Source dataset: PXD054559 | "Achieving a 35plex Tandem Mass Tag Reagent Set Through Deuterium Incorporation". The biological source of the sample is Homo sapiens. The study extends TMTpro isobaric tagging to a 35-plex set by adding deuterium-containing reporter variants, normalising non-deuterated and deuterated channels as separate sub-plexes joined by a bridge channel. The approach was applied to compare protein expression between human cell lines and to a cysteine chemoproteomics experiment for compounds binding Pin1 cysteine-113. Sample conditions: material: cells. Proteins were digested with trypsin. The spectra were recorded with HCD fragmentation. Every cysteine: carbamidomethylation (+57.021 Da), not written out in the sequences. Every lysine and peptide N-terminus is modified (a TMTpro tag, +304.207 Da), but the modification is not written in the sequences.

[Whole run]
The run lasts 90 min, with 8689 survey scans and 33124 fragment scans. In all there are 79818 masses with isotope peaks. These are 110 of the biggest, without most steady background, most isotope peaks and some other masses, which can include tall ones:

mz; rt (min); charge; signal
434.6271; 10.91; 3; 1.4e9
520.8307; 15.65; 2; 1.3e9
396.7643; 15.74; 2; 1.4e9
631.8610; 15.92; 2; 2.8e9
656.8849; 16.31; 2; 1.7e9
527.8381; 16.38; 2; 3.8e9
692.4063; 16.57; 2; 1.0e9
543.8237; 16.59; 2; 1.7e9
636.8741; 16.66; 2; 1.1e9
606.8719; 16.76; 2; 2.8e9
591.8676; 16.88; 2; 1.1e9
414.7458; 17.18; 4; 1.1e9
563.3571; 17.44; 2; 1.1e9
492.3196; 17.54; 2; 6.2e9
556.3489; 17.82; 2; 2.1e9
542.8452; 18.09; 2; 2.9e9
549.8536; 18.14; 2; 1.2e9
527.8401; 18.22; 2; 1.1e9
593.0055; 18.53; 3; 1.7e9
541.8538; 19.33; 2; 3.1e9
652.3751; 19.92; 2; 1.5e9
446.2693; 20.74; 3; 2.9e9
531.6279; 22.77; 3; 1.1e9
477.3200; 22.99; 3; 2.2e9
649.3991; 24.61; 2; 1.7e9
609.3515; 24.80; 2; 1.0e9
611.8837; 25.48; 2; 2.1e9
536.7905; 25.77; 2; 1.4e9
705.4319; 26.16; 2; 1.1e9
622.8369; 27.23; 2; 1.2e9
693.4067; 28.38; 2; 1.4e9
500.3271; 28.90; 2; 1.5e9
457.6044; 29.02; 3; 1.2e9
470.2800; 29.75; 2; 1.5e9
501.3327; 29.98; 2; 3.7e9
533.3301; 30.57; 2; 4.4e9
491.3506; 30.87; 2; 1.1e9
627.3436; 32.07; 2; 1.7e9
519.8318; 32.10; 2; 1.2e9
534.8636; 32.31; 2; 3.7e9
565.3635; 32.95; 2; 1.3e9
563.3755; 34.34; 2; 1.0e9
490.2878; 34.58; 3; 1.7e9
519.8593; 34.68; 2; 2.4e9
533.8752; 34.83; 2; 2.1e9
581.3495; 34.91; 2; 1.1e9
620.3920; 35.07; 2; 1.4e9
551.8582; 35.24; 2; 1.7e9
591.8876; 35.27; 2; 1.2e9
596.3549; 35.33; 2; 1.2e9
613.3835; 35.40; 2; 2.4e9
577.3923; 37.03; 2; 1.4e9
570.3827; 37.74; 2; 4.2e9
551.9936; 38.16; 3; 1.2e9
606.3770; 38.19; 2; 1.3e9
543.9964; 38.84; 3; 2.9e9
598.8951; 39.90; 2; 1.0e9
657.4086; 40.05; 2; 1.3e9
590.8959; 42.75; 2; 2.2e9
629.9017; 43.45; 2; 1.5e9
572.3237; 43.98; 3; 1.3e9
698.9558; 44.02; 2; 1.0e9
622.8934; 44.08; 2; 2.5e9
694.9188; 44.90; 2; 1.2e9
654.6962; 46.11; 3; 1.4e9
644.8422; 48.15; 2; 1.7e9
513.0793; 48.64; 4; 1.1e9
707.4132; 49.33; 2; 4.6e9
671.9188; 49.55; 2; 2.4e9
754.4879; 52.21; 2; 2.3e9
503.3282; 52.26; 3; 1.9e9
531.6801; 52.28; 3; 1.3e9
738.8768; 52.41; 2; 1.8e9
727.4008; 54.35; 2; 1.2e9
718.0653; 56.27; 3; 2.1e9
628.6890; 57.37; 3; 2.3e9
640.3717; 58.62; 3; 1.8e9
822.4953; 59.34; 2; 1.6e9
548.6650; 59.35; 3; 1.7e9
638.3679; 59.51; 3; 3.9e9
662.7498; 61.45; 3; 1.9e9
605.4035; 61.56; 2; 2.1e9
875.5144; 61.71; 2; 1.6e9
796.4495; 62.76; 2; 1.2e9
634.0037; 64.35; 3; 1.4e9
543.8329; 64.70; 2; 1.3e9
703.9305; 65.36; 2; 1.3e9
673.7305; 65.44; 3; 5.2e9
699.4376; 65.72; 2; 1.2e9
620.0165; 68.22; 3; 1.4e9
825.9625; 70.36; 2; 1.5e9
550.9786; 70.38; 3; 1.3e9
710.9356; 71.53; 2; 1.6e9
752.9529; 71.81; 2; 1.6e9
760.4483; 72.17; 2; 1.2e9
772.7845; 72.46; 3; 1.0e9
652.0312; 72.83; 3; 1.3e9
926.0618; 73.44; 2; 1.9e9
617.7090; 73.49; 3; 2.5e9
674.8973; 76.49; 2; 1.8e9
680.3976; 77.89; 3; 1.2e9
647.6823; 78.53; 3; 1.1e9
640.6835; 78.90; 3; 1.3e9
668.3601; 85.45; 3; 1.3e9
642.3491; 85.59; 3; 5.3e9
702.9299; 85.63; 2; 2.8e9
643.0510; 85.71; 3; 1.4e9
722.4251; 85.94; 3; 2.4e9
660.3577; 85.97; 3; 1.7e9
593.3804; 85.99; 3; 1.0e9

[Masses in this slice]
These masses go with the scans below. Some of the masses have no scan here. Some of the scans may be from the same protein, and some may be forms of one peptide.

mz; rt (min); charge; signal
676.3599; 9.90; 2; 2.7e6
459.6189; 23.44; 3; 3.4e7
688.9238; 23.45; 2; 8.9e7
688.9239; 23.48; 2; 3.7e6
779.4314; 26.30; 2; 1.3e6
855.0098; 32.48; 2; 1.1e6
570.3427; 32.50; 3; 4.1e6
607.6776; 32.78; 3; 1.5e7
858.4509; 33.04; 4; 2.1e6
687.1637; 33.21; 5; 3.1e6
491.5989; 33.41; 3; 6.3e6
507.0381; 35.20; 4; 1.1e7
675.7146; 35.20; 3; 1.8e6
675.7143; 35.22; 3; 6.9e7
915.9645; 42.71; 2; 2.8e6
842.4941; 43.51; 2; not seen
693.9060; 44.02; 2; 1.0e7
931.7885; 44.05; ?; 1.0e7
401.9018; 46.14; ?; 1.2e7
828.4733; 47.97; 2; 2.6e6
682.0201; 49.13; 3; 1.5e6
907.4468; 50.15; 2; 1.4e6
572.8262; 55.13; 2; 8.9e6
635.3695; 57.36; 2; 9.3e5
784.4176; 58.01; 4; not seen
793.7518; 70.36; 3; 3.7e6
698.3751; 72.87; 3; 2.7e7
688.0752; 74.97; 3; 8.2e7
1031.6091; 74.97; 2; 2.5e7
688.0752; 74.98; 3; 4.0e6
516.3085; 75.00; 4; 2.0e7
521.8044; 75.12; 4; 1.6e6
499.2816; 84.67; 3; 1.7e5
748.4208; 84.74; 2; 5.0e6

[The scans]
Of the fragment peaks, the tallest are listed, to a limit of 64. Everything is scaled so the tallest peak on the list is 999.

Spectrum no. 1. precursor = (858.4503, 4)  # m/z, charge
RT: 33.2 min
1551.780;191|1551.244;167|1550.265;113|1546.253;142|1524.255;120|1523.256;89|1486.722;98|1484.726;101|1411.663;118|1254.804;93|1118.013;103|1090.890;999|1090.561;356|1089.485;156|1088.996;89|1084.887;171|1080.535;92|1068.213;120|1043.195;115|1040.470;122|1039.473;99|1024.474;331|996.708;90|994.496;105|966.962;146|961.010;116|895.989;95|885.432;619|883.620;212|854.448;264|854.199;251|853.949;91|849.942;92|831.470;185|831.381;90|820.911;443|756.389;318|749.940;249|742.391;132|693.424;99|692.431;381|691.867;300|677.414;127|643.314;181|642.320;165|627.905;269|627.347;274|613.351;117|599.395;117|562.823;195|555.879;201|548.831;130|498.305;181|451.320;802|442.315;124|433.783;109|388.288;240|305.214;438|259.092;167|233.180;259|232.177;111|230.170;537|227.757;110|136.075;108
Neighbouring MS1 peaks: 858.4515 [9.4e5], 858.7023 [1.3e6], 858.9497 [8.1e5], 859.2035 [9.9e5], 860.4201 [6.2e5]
Putative IDs:
- KEEEEEEEEYDEGSNLKK | 0.99
Source protein: Malectin (MLEC, Q14165)
Matched peaks: 451.320 [y1], 885.432 [b9++], 820.911 [b8++], 305.214 [tag ion], 692.431 [y7++], 1024.474 [b11++], 756.389 [b7++], 691.867 [b6++], 627.347 [b5++], 627.905 [y6++], 854.448 [precursor-NH3++++ iso1], 854.199 [precursor-NH3++++], 749.940 [y8++], 883.620 [y2], 555.879 [y4++], 562.823 [b4++], 831.470 [y9++], 498.305 [b3++], 259.092 [internal EE], 966.962 [b10++], 442.315 [y2++], 599.395 [y5++], 433.783 [b2++], 136.075 [immonium Y], 895.989 [y10++], 1254.804 [y6], 853.949 [precursor-H2O++++], 996.708 [y3], 1088.996 [b12++]

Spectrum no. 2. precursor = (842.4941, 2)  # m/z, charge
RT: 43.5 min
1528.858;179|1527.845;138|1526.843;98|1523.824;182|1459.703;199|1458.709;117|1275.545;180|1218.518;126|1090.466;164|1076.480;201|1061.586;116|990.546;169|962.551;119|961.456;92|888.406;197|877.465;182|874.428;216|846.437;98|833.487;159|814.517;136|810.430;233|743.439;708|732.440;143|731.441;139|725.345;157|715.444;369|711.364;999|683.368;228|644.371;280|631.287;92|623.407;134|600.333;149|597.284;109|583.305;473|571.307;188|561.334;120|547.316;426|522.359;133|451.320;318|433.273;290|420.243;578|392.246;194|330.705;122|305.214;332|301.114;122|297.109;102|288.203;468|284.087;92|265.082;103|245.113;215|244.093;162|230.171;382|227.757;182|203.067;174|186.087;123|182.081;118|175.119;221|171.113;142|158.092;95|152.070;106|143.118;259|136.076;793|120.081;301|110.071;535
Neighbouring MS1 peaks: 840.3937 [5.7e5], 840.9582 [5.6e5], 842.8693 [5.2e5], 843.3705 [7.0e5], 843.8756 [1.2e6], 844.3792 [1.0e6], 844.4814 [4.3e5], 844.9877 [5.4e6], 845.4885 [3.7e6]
Putative IDs:
- SLEENLATAK | 0.90
Source protein: Leucine zipper transcription factor-like protein 1 (LZTFL1, Q9NQ48)
Matched peaks: 305.214 [tag ion], 451.320 [y1], 392.246 [b1], 877.465 [b5], 990.546 [b6], 833.487 [precursor-H2O++], 623.407 [y3], 522.359 [y2], 962.551 [a6], 1061.586 [b7]

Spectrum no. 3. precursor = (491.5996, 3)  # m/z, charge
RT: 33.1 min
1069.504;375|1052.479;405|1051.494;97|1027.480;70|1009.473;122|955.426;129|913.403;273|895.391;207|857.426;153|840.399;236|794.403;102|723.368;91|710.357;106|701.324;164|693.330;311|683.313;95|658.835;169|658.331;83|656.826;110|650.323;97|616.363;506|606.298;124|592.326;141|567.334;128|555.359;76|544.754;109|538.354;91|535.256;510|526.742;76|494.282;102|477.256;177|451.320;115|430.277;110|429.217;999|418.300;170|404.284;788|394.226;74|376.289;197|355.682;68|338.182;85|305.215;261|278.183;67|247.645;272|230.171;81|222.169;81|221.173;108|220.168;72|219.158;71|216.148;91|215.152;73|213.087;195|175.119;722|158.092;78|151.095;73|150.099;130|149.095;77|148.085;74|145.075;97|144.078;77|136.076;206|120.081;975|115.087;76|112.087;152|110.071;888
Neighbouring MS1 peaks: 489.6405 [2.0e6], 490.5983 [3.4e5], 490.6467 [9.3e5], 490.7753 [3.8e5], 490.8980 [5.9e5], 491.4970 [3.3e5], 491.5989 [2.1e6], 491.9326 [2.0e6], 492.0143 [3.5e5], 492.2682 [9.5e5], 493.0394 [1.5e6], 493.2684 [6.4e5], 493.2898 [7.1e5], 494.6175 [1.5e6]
Putative IDs:
- VPDFSEYRR | 0.99
Source protein: Cytochrome b-c1 complex subunit Rieske, mitochondrial (UQCRFS1, P47985) (or a close relative)
Matched peaks: 429.217 [y6++], 120.081 [immonium F], 404.284 [b1], 175.119 [y1], 535.256 [y8++], 616.363 [b3], 1052.479 [y8-NH3], 1069.504 [y8], 693.330 [y5-NH3], 247.645 [y3++], 305.215 [tag ion], 840.399 [y6-NH3], 136.076 [immonium Y], 376.289 [a1], 213.087 [internal PD], 477.256 [y3-NH3], 857.426 [y6], 112.087 [immonium R-NH3], 955.426 [y7-NH3], 606.298 [y4-NH3], 710.357 [y5], 494.282 [y3], 1051.494 [y8-H2O], 158.092 [y1-NH3], 526.742 [y8-NH3++], 355.682 [y5++]

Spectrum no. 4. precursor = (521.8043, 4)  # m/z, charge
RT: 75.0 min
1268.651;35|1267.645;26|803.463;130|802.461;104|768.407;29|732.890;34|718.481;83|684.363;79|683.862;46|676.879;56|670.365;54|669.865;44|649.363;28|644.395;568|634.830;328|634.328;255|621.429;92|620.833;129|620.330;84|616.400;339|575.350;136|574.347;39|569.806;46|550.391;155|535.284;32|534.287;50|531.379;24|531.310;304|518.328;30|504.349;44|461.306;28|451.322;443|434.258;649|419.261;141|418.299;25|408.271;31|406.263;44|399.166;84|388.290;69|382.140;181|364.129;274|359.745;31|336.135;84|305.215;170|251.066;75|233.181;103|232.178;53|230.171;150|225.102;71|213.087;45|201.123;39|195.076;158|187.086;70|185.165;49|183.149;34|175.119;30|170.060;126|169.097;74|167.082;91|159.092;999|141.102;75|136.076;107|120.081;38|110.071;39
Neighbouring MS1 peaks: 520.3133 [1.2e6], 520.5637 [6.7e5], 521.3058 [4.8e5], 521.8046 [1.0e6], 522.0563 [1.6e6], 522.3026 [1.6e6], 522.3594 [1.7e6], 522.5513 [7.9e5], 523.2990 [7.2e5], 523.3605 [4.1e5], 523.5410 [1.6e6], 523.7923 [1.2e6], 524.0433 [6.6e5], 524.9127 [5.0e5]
Putative IDs:
- NVGLDIEAEVPAVK and a sodium ion in place of a proton (+21.982 Da), position not fixed by the fragments | 0.90
Source protein: T-complex protein 1 subunit theta (CCT8, P50990)
Matched peaks: 451.322 [y1], 305.215 [tag ion], 550.391 [y2], 419.261 [b1], 575.350 [b3], 803.463 [b5], 621.429 [y3], 718.481 [y4], 1268.651 [b9 iso1], 359.745 [y4++], 518.328 [b2], 1267.645 [b9]

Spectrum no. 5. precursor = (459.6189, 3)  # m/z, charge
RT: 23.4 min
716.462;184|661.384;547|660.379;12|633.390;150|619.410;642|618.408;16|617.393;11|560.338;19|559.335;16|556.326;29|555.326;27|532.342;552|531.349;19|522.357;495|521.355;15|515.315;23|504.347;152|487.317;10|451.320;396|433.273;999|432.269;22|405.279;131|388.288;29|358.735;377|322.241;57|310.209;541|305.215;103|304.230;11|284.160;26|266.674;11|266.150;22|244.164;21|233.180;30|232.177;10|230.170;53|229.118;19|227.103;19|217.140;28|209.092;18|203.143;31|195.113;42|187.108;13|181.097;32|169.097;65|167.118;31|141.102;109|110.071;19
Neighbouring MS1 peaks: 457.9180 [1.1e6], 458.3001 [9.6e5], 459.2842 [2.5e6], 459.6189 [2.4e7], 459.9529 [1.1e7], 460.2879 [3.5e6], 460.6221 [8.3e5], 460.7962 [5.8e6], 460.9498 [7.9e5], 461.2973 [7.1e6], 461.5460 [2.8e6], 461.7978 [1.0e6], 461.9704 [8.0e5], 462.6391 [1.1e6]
Putative IDs:
- QVEPPAK | 0.99
Source protein: Elongation factor 1-delta (EEF1D, P29692)
Matched peaks: 433.273 [b1], 619.410 [y3], 532.342 [b2], 661.384 [b3], 310.209 [y3++], 522.357 [y2], 451.320 [y1], 358.735 [y4++], 716.462 [y4], 504.347 [a2], 633.390 [a3], 405.279 [a1], 141.102 [internal PA-CO], 305.215 [tag ion], 169.097 [internal PA], 195.113 [internal PP], 167.118 [internal PP-CO], 515.315 [b2-NH3], 266.150 [internal PPA], 227.103 [internal EP], 229.118 [internal VE], 209.092 [internal EP-H2O]

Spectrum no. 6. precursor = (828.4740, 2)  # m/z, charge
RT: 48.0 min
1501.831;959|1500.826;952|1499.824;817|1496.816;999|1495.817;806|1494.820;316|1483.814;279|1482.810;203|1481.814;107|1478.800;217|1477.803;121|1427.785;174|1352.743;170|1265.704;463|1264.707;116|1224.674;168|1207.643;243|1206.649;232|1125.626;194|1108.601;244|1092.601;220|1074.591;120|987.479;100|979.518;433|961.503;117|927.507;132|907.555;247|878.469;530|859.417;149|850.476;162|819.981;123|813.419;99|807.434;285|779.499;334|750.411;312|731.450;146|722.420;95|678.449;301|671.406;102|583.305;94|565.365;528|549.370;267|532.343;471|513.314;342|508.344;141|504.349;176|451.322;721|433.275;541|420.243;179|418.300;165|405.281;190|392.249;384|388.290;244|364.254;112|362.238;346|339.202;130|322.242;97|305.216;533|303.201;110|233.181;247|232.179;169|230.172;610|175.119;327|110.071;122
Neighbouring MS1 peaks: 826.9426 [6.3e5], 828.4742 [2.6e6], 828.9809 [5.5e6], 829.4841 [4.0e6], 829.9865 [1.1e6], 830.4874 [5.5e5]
Putative IDs:
- SPLQLGNEPLQR | 0.70
- SLENETLNK | 0.15
Source protein: Bromodomain and PHD finger-containing protein 3 (BRPF3, Q9ULD4), if the peptide is right
Matched peaks, taking the likeliest candidate: 305.216 [tag ion], 392.249 [b1], 513.314 [y4], 175.119 [y1], 1125.626 [b8-H2O], 1264.707 [y11], 364.254 [a1], 1481.814 [b11], 813.419 [y7]

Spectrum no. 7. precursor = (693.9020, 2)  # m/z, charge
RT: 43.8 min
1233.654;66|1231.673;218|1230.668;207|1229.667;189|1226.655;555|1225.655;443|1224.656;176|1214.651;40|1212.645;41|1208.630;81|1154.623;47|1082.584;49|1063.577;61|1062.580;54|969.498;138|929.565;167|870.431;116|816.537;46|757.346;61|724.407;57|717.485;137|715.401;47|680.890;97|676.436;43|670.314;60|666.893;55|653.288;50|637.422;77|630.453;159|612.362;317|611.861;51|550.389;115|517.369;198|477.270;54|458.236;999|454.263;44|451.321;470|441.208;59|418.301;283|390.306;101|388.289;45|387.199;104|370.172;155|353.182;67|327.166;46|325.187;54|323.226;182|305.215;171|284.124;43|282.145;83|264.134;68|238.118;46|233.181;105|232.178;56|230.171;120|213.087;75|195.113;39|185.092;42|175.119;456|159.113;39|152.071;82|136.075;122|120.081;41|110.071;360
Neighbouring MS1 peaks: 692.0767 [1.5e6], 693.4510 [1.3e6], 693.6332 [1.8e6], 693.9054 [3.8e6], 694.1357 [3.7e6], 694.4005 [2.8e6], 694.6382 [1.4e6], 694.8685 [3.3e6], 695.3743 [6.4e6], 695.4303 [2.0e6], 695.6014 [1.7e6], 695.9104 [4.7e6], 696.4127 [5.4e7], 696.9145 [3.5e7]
Putative IDs:
- LVLSPDAPDR | 0.99
Source protein: RNA polymerase II subunit A C-terminal domain phosphatase (CTDP1, Q9Y5B0)
Matched peaks: 458.236 [y4], 175.119 [y1], 418.301 [b1], 517.369 [b2], 305.215 [tag ion], 929.565 [b6], 630.453 [b3], 370.172 [y3-NH3], 969.498 [y9], 717.485 [b4], 870.431 [y8], 387.199 [y3], 390.306 [a1], 757.346 [y7], 670.314 [y6], 441.208 [y4-NH3], 653.288 [y6-NH3], 284.124 [internal PDA]

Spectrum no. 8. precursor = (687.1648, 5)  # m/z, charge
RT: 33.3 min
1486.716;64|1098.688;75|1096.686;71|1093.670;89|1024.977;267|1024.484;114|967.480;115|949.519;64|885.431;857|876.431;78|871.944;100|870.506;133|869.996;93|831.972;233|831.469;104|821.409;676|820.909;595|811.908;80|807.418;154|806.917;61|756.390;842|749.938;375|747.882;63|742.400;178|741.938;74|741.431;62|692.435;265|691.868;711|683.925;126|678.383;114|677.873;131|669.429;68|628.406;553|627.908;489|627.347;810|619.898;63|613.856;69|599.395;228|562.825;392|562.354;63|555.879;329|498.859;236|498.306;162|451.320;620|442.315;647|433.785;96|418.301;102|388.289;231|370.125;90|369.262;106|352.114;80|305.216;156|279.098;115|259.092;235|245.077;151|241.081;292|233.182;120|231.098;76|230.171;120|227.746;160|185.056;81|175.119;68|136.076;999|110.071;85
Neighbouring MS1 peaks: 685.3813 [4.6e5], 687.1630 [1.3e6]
Putative IDs:
- KEEEEEEEEYDEGSNLKK selected as M+1 | 0.99
Source protein: Malectin (MLEC, Q14165)
Matched peaks: 136.076 [immonium Y], 885.431 [b9++], 756.390 [b7++], 627.347 [b5++], 691.868 [b6++], 821.409 [b8++ iso1], 442.315 [y2++], 451.320 [y1], 820.909 [b8++], 628.406 [y6++ iso1], 627.908 [y6++], 562.825 [b4++], 749.938 [y8++], 555.879 [y4++], 241.081 [internal EE-H2O], 1024.977 [b11++ iso1], 692.435 [y7++], 498.859 [y3++], 259.092 [internal EE], 831.972 [y9++ iso1], 599.395 [y5++], 498.306 [b3++], 305.216 [tag ion], 245.077 [internal DE], 279.098 [internal YD], 1024.484 [b11++], 369.262 [b1++], 831.469 [y9++], 433.785 [b2++], 811.908 [b8-H2O++], 876.431 [b9-H2O++], 231.098 [internal EE-CO], 741.938 [y8-NH3++ iso1], 747.882 [b7-NH3++], 741.431 [y8-NH3++]

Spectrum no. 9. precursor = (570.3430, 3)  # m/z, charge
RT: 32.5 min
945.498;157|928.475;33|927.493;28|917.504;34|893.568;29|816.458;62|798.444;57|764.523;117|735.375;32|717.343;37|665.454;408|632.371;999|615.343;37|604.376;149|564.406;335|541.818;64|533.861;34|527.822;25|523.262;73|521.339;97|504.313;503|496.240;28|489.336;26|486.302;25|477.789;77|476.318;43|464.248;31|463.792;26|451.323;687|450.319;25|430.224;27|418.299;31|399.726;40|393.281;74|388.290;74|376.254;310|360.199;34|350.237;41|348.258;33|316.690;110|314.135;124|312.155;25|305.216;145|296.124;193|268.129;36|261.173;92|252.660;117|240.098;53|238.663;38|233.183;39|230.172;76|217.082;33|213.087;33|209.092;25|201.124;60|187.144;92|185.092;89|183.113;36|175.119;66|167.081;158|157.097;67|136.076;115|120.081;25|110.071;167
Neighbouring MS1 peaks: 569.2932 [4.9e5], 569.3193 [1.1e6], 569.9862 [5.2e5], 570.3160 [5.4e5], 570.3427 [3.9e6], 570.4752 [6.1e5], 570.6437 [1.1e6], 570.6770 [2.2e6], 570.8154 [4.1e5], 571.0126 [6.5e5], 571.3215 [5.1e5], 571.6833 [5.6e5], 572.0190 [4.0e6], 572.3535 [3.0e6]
Putative IDs:
- AQQPSEVTLK | 0.99
Source protein: Arf-GAP with SH3 domain, ANK repeat and PH domain-containing protein 1 (ASAP1, Q9ULH1)
Matched peaks: 632.371 [b3], 451.323 [y1], 504.313 [b2], 665.454 [y3], 564.406 [y2], 376.254 [b1], 296.124 [internal PSE-H2O], 167.081 [internal PS-H2O], 945.498 [b6], 604.376 [a3], 305.216 [tag ion], 314.135 [internal PSE], 764.523 [y4], 185.092 [internal PS], 157.097 [internal PS-CO], 816.458 [b5], 201.124 [internal VT], 798.444 [b5-H2O], 476.318 [a2], 615.343 [b3-NH3], 183.113 [internal VT-H2O], 917.504 [a6], 348.258 [a1], 928.475 [b6-NH3], 217.082 [internal SE], 893.568 [y5], 927.493 [b6-H2O], 486.302 [b2-H2O]

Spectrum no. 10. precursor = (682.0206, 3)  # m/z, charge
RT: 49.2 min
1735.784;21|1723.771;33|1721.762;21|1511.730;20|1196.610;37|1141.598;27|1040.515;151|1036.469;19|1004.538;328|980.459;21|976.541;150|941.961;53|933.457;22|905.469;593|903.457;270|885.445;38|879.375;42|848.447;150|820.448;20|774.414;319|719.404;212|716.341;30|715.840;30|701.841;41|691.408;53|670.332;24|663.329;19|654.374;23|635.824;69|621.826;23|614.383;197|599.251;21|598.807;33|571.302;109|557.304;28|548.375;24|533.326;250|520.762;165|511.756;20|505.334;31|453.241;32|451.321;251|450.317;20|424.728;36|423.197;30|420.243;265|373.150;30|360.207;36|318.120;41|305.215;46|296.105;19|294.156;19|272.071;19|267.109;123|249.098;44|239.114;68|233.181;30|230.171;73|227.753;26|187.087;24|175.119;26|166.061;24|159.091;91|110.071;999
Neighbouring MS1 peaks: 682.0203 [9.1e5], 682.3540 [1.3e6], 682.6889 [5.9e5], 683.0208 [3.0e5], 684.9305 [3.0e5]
Putative IDs:
- DIWEGVHECYK | 0.99
Source protein: Ubiquitin-like-conjugating enzyme ATG10 (ATG10, Q9H0Y0)
Matched peaks: 110.071 [immonium H], 905.469 [b5], 1004.538 [b6], 774.414 [y3], 903.457 [y4], 420.243 [b1], 451.321 [y1], 533.326 [b2], 719.404 [b3], 614.383 [y2], 520.762 [y5++], 1040.515 [y5], 848.447 [b4], 976.541 [a6], 267.109 [internal HE], 571.302 [b7++], 159.091 [immonium W], 635.824 [b8++], 239.114 [internal HE-CO], 691.408 [a3], 305.215 [tag ion], 249.098 [internal HE-H2O], 885.445 [y4-H2O], 1196.610 [y7], 598.807 [y7++], 505.334 [a2], 716.341 [b9++ iso1], 715.840 [b9++], 423.197 [internal EGVH], 373.150 [internal WEG], 1141.598 [b7], 511.756 [y5-H2O++], 1511.730 [y9], 820.448 [a4], 663.329 [y8++], 294.156 [internal GVH]

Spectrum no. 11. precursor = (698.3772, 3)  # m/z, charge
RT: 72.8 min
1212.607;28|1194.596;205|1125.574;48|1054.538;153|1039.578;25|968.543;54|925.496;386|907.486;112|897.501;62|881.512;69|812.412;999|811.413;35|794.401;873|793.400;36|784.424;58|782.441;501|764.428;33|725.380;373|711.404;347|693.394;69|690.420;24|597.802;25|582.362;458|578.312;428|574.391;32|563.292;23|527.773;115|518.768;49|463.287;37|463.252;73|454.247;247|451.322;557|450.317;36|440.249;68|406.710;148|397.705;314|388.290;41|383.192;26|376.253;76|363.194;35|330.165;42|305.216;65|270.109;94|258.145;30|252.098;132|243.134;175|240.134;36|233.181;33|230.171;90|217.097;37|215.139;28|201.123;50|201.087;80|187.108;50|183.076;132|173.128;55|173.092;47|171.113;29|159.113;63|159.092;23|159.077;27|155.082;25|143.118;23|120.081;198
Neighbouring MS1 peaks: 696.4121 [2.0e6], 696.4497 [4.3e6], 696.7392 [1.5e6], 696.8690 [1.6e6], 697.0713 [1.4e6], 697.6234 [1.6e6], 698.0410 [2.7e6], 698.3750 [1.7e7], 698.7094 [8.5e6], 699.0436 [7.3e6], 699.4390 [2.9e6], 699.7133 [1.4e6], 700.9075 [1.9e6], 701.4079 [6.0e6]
Putative IDs:
- ASDFSLEASVAEMK | 0.99
Source protein: Kinetochore-associated protein DSN1 homolog (DSN1, Q9H410)
Matched peaks: 812.412 [b5], 794.401 [b5-H2O], 451.322 [y1], 782.441 [y4], 582.362 [y2], 578.312 [b3], 925.496 [b6], 725.380 [b4], 711.404 [y3], 1194.596 [b9-H2O], 120.081 [immonium F], 243.134 [internal LE], 1054.538 [b7], 183.076 [internal EA-H2O], 907.486 [b6-H2O], 201.087 [internal EA], 376.253 [b1], 881.512 [y5], 693.394 [y3-H2O], 305.216 [tag ion], 159.113 [internal SV-CO], 897.501 [a6], 173.128 [internal SL-CO], 968.543 [y6], 201.123 [internal SL], 187.108 [internal SV], 1125.574 [b8], 173.092 [internal EA-CO], 330.165 [internal SLE], 463.287 [b2], 240.134 [internal ASV-H2O], 764.428 [y4-H2O], 258.145 [internal ASV], 171.113 [internal VA], 215.139 [internal LE-CO], 1212.607 [b9], 159.077 [internal AS], 1039.578 [y7], 143.118 [internal VA-CO]

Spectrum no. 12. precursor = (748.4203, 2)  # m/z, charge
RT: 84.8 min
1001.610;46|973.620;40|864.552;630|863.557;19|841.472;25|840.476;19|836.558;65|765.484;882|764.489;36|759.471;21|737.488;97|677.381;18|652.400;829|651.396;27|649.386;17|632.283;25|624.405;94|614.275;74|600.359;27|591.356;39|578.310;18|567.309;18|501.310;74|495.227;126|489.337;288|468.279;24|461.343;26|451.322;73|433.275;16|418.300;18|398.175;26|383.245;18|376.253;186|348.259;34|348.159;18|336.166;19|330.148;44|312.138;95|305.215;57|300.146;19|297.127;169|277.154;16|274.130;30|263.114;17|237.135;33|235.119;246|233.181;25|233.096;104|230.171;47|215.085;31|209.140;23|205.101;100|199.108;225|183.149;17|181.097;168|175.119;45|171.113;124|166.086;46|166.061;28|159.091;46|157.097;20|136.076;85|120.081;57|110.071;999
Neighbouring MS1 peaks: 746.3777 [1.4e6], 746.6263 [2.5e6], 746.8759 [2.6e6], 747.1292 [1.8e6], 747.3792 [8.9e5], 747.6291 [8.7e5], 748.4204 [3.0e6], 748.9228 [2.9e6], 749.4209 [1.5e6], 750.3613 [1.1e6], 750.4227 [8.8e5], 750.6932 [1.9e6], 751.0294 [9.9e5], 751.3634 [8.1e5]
Putative IDs:
- ALYIVHPTMF | 0.99
Source protein: Rho GTPase-activating protein 1 (ARHGAP1, Q07960)
Matched peaks: 110.071 [immonium H], 765.484 [b4], 652.400 [b3], 864.552 [b5], 489.337 [b2], 235.119 [internal HP], 199.108 [internal PT], 376.253 [b1], 297.127 [y2], 181.097 [internal PT-H2O], 495.227 [y4], 171.113 [internal PT-CO], 233.096 [internal TM], 205.101 [internal TM-CO], 737.488 [a4], 312.138 [internal PTM-H2O], 624.405 [a3], 136.076 [immonium Y], 614.275 [y5-H2O], 501.310 [b6++], 836.558 [a5], 120.081 [immonium F], 305.215 [tag ion], 166.086 [y1], 1001.610 [b6], 330.148 [internal PTM], 973.620 [a6], 591.356 [b8-H2O++], 348.259 [a1], 237.135 [internal VH], 215.085 [internal TM-H2O], 600.359 [b8++], 461.343 [a2], 398.175 [y3], 632.283 [y5], 209.140 [internal VH-CO], 336.166 [internal HPT], 277.154 [internal LY]

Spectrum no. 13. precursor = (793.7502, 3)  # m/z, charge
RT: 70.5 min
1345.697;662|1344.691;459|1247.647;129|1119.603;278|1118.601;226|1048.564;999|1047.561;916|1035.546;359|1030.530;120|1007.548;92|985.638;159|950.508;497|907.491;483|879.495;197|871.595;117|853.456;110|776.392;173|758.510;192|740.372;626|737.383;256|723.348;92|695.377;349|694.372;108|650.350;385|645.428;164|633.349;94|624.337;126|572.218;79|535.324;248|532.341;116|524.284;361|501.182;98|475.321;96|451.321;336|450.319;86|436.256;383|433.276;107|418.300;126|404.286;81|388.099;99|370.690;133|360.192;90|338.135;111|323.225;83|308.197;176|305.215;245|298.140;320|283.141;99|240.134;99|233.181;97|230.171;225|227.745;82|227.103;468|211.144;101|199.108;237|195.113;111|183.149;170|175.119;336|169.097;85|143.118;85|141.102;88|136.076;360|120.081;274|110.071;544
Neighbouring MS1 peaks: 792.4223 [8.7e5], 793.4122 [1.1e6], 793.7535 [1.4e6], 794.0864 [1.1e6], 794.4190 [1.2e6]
Putative IDs:
- MVDSGIQPEAPPLPAAYYR | 0.99
Source protein: Bromodomain and PHD finger-containing protein 3 (BRPF3, Q9ULD4)
Matched peaks: 1048.564 [y9 iso1], 1047.561 [y9], 1345.697 [y12 iso1], 740.372 [y6], 950.508 [y8], 907.491 [b6], 227.103 [internal PE], 1344.691 [y12], 650.350 [b3], 436.256 [b1], 524.284 [y9++], 136.076 [immonium Y], 1035.546 [b7], 175.119 [y1], 298.140 [internal PEA], 1119.603 [y10 iso1], 737.383 [b4], 535.324 [b2], 305.215 [tag ion], 199.108 [internal PE-CO], 1118.601 [y10], 879.495 [a6], 308.197 [internal PPL], 776.392 [b5-H2O], 183.149 [internal PL-CO], 370.690 [y6++], 1247.647 [y11], 1030.530 [y9-NH3], 195.113 [internal PP], 853.456 [y7], 211.144 [internal PL], 240.134 [internal PAA], 723.348 [y6-NH3], 1007.548 [a7], 141.102 [internal AP-CO], 169.097 [internal AP]

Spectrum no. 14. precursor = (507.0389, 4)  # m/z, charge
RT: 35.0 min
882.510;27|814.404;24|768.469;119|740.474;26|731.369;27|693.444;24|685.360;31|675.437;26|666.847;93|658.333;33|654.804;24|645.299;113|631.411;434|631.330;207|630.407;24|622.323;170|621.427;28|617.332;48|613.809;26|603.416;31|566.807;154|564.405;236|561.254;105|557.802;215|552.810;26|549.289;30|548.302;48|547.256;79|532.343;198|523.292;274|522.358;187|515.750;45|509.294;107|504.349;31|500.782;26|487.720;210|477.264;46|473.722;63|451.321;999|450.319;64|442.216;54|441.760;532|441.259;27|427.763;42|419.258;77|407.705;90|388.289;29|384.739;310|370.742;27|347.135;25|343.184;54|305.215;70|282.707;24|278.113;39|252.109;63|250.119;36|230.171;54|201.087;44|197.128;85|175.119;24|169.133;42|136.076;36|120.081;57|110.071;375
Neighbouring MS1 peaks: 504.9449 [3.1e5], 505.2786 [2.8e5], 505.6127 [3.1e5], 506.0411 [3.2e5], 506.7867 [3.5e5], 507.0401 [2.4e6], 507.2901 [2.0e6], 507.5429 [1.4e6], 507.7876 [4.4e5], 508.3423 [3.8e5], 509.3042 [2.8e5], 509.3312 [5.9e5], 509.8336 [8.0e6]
Putative IDs:
- NIVHNYSEAEIK | 0.99
Source protein: Epsin-1 (EPN1, Q9Y6I3) (or a close relative)
Matched peaks: 451.321 [y1], 441.760 [b5++], 631.411 [b3], 110.071 [immonium H], 384.739 [b4++], 523.292 [b6++], 564.405 [y2], 557.802 [b7-H2O++], 631.330 [b8++], 532.343 [b2], 622.323 [b8-H2O++], 566.807 [b7++], 768.469 [b4], 666.847 [b9++], 419.258 [b1], 305.215 [tag ion], 252.109 [internal HN], 201.087 [internal EA], 278.113 [internal NY], 250.119 [internal NY-CO], 136.076 [immonium Y], 658.333 [b9-NH3++], 504.349 [a2], 603.416 [a3], 731.369 [b10++], 882.510 [b5], 675.437 [y3-H2O], 740.474 [a4], 282.707 [y2++], 693.444 [y3]

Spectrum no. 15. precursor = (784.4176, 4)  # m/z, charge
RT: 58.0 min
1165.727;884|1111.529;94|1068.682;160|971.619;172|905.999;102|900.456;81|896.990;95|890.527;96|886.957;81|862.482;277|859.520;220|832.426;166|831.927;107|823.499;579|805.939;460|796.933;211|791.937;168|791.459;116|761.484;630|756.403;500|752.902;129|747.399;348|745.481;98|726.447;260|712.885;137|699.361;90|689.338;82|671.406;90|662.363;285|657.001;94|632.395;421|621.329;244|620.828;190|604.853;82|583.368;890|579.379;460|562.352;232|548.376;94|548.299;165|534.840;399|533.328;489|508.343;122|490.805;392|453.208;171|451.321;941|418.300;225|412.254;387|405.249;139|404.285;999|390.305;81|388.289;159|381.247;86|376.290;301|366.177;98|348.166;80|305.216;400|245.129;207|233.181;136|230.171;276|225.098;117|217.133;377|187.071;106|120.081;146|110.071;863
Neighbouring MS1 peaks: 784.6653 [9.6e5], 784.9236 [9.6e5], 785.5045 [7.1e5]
Putative IDs:
- QDKPMDTSVLSEEGGEPFQK | 0.99
Source protein: TP53-binding protein 1 (TP53BP1, Q12888)
Matched peaks: 451.321 [y1], 823.499 [y4], 756.403 [b8++], 579.379 [y2], 805.939 [b9++], 305.216 [tag ion], 490.805 [b3++], 412.254 [y4++], 747.399 [b8-H2O++], 662.363 [b6++], 862.482 [b10++], 726.447 [y3], 562.352 [y2-NH3], 796.933 [b9-H2O++], 548.299 [b2], 120.081 [immonium F], 712.885 [b7++], 905.999 [b11++], 896.990 [b11-H2O++], 604.853 [b5++]

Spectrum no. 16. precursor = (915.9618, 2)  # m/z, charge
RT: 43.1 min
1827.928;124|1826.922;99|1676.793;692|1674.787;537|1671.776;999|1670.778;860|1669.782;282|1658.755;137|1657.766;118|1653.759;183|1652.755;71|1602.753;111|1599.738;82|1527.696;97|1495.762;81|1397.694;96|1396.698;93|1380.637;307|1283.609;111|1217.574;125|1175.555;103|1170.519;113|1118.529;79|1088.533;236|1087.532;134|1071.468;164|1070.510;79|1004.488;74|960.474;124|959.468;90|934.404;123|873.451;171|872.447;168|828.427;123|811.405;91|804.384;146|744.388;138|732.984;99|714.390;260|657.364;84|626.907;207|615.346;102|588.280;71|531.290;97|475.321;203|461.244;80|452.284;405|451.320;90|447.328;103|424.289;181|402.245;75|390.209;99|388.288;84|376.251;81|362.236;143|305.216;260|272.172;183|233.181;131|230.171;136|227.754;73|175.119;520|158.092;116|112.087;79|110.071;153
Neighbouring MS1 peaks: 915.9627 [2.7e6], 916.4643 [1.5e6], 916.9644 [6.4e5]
Putative IDs:
- FYEQMNGPVAGASR | 0.99
Source protein: Elongation factor 1-delta (EEF1D, P29692)
Matched peaks: 175.119 [y1], 452.284 [b1], 714.390 [y8], 305.216 [tag ion], 424.289 [a1], 873.451 [b4 iso1], 872.447 [b4], 744.388 [b3], 1087.532 [y11], 828.427 [y9], 158.092 [y1-NH3], 615.346 [b2], 390.209 [y4], 811.405 [y9-NH3], 959.468 [y10], 657.364 [y7], 461.244 [y5], 1070.510 [y11-NH3], 112.087 [immonium R-NH3]

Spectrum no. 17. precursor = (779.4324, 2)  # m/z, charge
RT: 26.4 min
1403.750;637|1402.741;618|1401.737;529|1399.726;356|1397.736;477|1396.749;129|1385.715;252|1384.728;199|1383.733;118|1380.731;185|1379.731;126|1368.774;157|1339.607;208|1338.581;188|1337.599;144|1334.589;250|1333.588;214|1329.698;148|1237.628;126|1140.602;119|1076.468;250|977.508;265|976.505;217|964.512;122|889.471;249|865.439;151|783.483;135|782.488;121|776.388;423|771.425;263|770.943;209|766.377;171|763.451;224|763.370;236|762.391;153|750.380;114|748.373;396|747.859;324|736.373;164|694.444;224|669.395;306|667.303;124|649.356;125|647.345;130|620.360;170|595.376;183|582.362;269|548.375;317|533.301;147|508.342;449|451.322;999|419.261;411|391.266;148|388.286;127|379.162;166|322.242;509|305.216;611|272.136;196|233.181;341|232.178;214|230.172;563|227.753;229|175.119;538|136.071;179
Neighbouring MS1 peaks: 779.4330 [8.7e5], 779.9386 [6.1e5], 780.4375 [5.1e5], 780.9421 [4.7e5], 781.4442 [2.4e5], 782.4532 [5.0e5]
Putative IDs:
- NNNELSMK | 0.99
Source protein: Peroxidasin homolog (PXDN, Q92626)
Matched peaks: 451.322 [y1], 305.216 [tag ion], 776.388 [b4], 419.261 [b1], 669.395 [y3], 582.362 [y2], 977.508 [b6 iso1], 889.471 [b5], 976.505 [b6], 391.266 [a1], 533.301 [b2], 647.345 [b3]

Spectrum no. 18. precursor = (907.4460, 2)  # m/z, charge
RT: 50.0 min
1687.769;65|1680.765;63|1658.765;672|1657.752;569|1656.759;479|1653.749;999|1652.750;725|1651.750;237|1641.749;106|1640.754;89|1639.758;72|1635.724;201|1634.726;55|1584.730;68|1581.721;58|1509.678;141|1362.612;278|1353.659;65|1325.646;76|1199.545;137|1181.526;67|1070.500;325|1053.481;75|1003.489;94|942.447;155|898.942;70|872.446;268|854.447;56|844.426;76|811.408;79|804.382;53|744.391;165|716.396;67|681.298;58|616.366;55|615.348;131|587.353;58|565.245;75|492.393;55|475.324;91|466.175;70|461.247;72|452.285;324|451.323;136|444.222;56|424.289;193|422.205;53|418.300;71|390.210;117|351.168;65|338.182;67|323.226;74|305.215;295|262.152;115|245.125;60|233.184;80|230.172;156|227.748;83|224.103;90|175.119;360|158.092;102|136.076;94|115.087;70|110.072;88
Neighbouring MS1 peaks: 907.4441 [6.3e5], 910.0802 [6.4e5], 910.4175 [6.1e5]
Relative to scan 16, this peptide measures about 17.03 Da lighter. Recurring here: that scan's b1, b2, b3, b4, y1, y4 and y5. Moved by the same mass: that scan's y9 to 811.408, y10 to 942.447, y11 to 1070.500.
Putative IDs:
- FYEQMN[Ammonia-loss]GPVAGASR | 0.70
Source protein: Elongation factor 1-delta (EEF1D, P29692), if the peptide is right
Matched peaks: 175.119 [y1], 1070.500 [y11], 452.285 [b1], 305.215 [tag ion], 1362.612 [y13], 872.446 [b4], 424.289 [a1], 744.391 [b3], 942.447 [y10], 1199.545 [y12], 615.348 [b2], 390.210 [y4], 262.152 [y2], 1641.749 [b13 iso2], 158.092 [y1-NH3], 136.076 [immonium Y], 1003.489 [b5], 1640.754 [b13 iso1], 811.408 [y9], 1325.646 [a9], 1053.481 [y11-NH3], 461.247 [y5], 1639.758 [b13], 898.942 [precursor-NH3++], 716.396 [a3], 1181.526 [y12-H2O], 351.168 [internal N[Ammonia-loss]GPV], 1353.659 [b9], 245.125 [y2-NH3], 587.353 [a2], 444.222 [y5-NH3], 854.447 [b4-H2O]

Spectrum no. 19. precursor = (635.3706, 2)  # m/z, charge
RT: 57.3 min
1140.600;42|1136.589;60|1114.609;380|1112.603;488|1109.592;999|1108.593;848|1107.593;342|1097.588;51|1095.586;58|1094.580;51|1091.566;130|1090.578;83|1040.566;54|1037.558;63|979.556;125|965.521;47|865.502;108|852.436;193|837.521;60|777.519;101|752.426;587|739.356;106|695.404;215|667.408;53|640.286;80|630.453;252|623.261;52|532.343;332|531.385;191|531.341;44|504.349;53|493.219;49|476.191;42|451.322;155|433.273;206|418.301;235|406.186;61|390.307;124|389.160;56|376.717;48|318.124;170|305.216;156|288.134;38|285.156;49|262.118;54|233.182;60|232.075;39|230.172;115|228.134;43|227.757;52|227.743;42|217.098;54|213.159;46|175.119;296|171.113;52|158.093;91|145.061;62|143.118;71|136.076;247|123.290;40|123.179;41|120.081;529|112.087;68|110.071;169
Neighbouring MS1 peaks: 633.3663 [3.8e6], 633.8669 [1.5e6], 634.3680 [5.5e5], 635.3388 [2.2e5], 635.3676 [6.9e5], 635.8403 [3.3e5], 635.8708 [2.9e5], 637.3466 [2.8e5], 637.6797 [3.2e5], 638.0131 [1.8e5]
Putative IDs:
- IIVFSACR | 0.99
Source protein: Rho GTPase-activating protein 1 (ARHGAP1, Q07960)
Matched peaks: 120.081 [immonium F], 175.119 [y1], 630.453 [b3], 418.301 [b1], 852.436 [y7], 531.385 [b2], 318.124 [y2-NH3], 305.216 [tag ion], 390.307 [a1], 739.356 [y6], 777.519 [b4], 158.093 [y1-NH3], 640.286 [y5], 112.087 [immonium R-NH3], 406.186 [y3], 389.160 [y3-NH3], 623.261 [y5-NH3], 493.219 [y4], 476.191 [y4-NH3]

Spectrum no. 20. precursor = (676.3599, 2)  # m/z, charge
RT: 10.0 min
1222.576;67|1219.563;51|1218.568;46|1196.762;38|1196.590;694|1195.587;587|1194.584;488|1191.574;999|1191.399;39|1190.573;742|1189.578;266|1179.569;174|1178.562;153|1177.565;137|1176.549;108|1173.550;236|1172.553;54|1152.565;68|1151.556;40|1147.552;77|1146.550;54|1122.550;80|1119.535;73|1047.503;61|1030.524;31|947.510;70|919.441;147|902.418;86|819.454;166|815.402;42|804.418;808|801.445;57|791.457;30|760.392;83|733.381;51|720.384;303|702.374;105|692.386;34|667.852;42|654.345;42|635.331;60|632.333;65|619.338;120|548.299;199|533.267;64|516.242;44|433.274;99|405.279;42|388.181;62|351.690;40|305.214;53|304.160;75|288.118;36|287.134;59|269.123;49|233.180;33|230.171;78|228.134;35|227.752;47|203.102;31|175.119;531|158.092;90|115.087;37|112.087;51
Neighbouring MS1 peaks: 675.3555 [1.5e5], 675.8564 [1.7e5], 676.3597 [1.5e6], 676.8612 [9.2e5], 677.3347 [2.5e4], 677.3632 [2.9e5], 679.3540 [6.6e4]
Putative IDs:
- QDATVQTER | 0.99
Source protein: TP53-binding protein 1 (TP53BP1, Q12888)
Matched peaks: 804.418 [y7], 175.119 [y1], 720.384 [b4], 548.299 [b2], 819.454 [b5], 919.441 [y8], 619.338 [b3], 702.374 [b4-H2O], 433.274 [b1], 158.092 [y1-NH3], 902.418 [y8-NH3], 304.160 [y2], 947.510 [b6], 632.333 [y5], 533.267 [y4], 388.181 [y3-NH3], 287.134 [y2-NH3], 801.445 [b5-H2O], 305.214 [tag ion], 733.381 [y6], 112.087 [immonium R-NH3], 516.242 [y4-NH3], 667.852 [precursor-NH3++], 405.279 [a1], 288.118 [internal DAT], 692.386 [a4], 791.457 [a5]

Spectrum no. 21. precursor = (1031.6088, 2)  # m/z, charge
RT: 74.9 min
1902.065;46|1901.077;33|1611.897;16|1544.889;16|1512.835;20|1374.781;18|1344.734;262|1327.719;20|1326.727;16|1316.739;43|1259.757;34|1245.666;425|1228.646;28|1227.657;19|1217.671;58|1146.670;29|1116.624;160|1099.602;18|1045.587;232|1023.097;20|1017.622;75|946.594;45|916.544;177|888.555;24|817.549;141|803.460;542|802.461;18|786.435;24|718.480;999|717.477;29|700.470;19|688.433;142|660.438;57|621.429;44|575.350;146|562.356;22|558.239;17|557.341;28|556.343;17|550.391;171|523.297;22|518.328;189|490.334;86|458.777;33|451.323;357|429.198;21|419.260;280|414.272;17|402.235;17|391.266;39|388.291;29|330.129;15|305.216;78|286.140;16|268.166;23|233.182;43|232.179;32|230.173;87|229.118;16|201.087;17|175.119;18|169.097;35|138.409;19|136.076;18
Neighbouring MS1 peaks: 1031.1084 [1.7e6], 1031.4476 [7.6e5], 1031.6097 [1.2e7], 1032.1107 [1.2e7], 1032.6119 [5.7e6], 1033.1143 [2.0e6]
Against scan 4, this peptide measures about 21.99 Da lighter. Shared peaks include scan 4's b1, b2, b3, b5, y1, y2, y3 and y4. Shifted by that mass: scan 4's b9 to 1245.666.
Putative IDs:
- NVGLDIEAEVPAVK | 0.99
Source protein: T-complex protein 1 subunit theta (CCT8, P50990)
Matched peaks: 718.480 [y4], 803.460 [b5], 1245.666 [b9], 451.323 [y1], 419.260 [b1], 1344.734 [b10], 1045.587 [b7], 518.328 [b2], 916.544 [b6], 550.391 [y2], 1116.624 [b8], 575.350 [b3], 688.433 [b4], 817.549 [y5], 490.334 [a2], 305.216 [tag ion], 1017.622 [y7], 1217.671 [a9], 660.438 [a4], 946.594 [y6], 621.429 [y3], 1316.739 [a10], 391.266 [a1], 169.097 [internal PA], 1259.757 [y9], 1146.670 [y8], 1228.646 [b9-NH3], 557.341 [b3-H2O], 786.435 [b5-NH3], 888.555 [a6], 268.166 [internal VPA], 429.198 [internal DIEA], 1327.719 [b10-NH3], 1512.835 [b12], 1023.097 [precursor-NH3++], 1227.657 [b9-H2O], 700.470 [y4-H2O], 1099.602 [b8-NH3], 1374.781 [y10], 201.087 [internal EA], 286.140 [internal GLD], 1544.889 [y12], 1611.897 [b13], 229.118 [internal LD], 1326.727 [b10-H2O], 330.129 [internal EAE]

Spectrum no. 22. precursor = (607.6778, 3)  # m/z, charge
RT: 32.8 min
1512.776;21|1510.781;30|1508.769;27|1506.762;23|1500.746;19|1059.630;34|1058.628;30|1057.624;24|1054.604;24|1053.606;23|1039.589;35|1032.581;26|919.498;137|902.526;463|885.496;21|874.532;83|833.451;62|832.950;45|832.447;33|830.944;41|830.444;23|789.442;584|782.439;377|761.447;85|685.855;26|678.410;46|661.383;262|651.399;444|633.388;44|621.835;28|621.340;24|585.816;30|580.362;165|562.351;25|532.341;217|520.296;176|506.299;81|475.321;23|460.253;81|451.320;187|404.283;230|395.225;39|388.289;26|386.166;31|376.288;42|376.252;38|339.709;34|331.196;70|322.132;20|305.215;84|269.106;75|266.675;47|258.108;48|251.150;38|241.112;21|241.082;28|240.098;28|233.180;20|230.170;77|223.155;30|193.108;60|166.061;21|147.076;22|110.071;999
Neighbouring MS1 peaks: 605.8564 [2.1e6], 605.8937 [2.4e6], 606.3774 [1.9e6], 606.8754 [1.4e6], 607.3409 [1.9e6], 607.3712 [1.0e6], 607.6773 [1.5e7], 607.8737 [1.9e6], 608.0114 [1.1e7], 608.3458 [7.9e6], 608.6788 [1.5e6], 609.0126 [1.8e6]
Putative IDs:
- VQEQLHMAEK | 0.99
Source protein: Leucine zipper transcription factor-like protein 1 (LZTFL1, Q9NQ48)
Matched peaks: 110.071 [immonium H], 789.442 [b4], 902.526 [b5], 651.399 [y3], 782.439 [y4], 661.383 [b3], 404.283 [b1], 532.341 [b2], 451.320 [y1], 520.296 [b6++], 580.362 [y2], 919.498 [y5], 761.447 [a4], 305.215 [tag ion], 874.532 [a5], 460.253 [y5++], 269.106 [internal HM], 258.108 [internal QE], 633.388 [a3], 376.288 [a1], 251.150 [internal LH], 1039.589 [b6], 386.166 [internal QEQ], 223.155 [internal LH-CO], 585.816 [b7++], 240.098 [internal QE-H2O], 1032.581 [y6], 685.855 [b9++], 562.351 [y2-H2O], 621.340 [b8++], 241.112 [internal HM-CO], 885.496 [b5-NH3]

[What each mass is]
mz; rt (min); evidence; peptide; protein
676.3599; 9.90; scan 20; QDATVQTER; TP53BP1
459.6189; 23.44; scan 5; QVEPPAK; EEF1D
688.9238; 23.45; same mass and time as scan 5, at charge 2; QVEPPAK; EEF1D
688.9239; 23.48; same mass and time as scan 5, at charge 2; QVEPPAK; EEF1D
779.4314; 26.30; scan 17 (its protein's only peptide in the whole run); NNNELSMK; PXDN (rests on one peptide)
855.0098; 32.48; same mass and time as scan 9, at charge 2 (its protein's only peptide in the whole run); AQQPSEVTLK; ASAP1 (rests on one peptide)
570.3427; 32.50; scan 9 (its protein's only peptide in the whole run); AQQPSEVTLK; ASAP1 (rests on one peptide)
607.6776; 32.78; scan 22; VQEQLHMAEK; LZTFL1
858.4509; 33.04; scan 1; KEEEEEEEEYDEGSNLKK; MLEC
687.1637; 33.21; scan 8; KEEEEEEEEYDEGSNLKK selected as M+1; MLEC
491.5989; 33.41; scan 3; VPDFSEYRR; UQCRFS1 (or a close relative)
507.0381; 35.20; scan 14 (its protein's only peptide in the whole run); NIVHNYSEAEIK; EPN1 (or a close relative) (rests on one peptide)
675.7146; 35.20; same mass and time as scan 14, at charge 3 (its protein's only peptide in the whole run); NIVHNYSEAEIK; EPN1 (or a close relative) (rests on one peptide)
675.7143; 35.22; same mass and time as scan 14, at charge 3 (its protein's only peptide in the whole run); NIVHNYSEAEIK; EPN1 (or a close relative) (rests on one peptide)
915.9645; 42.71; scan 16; FYEQMNGPVAGASR; EEF1D
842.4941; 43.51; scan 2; SLEENLATAK; LZTFL1
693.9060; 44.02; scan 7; LVLSPDAPDR; CTDP1
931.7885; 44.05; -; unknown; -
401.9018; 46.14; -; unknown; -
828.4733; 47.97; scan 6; SPLQLGNEPLQR (uncertain); BRPF3, if the peptide is right
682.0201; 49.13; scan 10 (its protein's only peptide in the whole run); DIWEGVHECYK; ATG10 (rests on one peptide)
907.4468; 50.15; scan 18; FYEQMN[Ammonia-loss]GPVAGASR (uncertain); EEF1D, if the peptide is right
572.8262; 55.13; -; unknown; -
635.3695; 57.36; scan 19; IIVFSACR; ARHGAP1
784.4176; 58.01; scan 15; QDKPMDTSVLSEEGGEPFQK; TP53BP1
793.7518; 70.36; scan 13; MVDSGIQPEAPPLPAAYYR; BRPF3
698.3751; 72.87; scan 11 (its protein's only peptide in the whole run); ASDFSLEASVAEMK; DSN1 (rests on one peptide)
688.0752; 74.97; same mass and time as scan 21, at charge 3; NVGLDIEAEVPAVK; CCT8
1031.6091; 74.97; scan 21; NVGLDIEAEVPAVK; CCT8
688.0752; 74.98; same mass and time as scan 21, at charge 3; NVGLDIEAEVPAVK; CCT8
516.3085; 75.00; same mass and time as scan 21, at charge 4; NVGLDIEAEVPAVK; CCT8
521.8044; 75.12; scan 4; NVGLDIEAEVPAVK with a sodium ion in place of a proton (+21.982 Da); the site is not settled; CCT8
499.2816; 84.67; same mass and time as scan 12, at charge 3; ALYIVHPTMF; ARHGAP1
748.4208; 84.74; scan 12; ALYIVHPTMF; ARHGAP1

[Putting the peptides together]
- Scans 2 and 22: 2 peptides of Leucine zipper transcription factor-like protein 1 (LZTFL1, Q9NQ48). These scans cover residues 235-244 and 250-259 of its 299 residues.
- Scans 5 and 16: 2 peptides of Elongation factor 1-delta (EEF1D, P29692). These scans cover residues 25-38 and 137-143 of its 281 residues. Scan 18 may belong here too.
- Scans 12 and 19: 2 peptides of Rho GTPase-activating protein 1 (ARHGAP1, Q07960). These scans cover residues 85-92 and 157-166 of its 439 residues.
- Scans 15 and 20: 2 peptides of TP53-binding protein 1 (TP53BP1, Q12888). These scans cover residues 388-407 and 1192-1200 of its 1972 residues.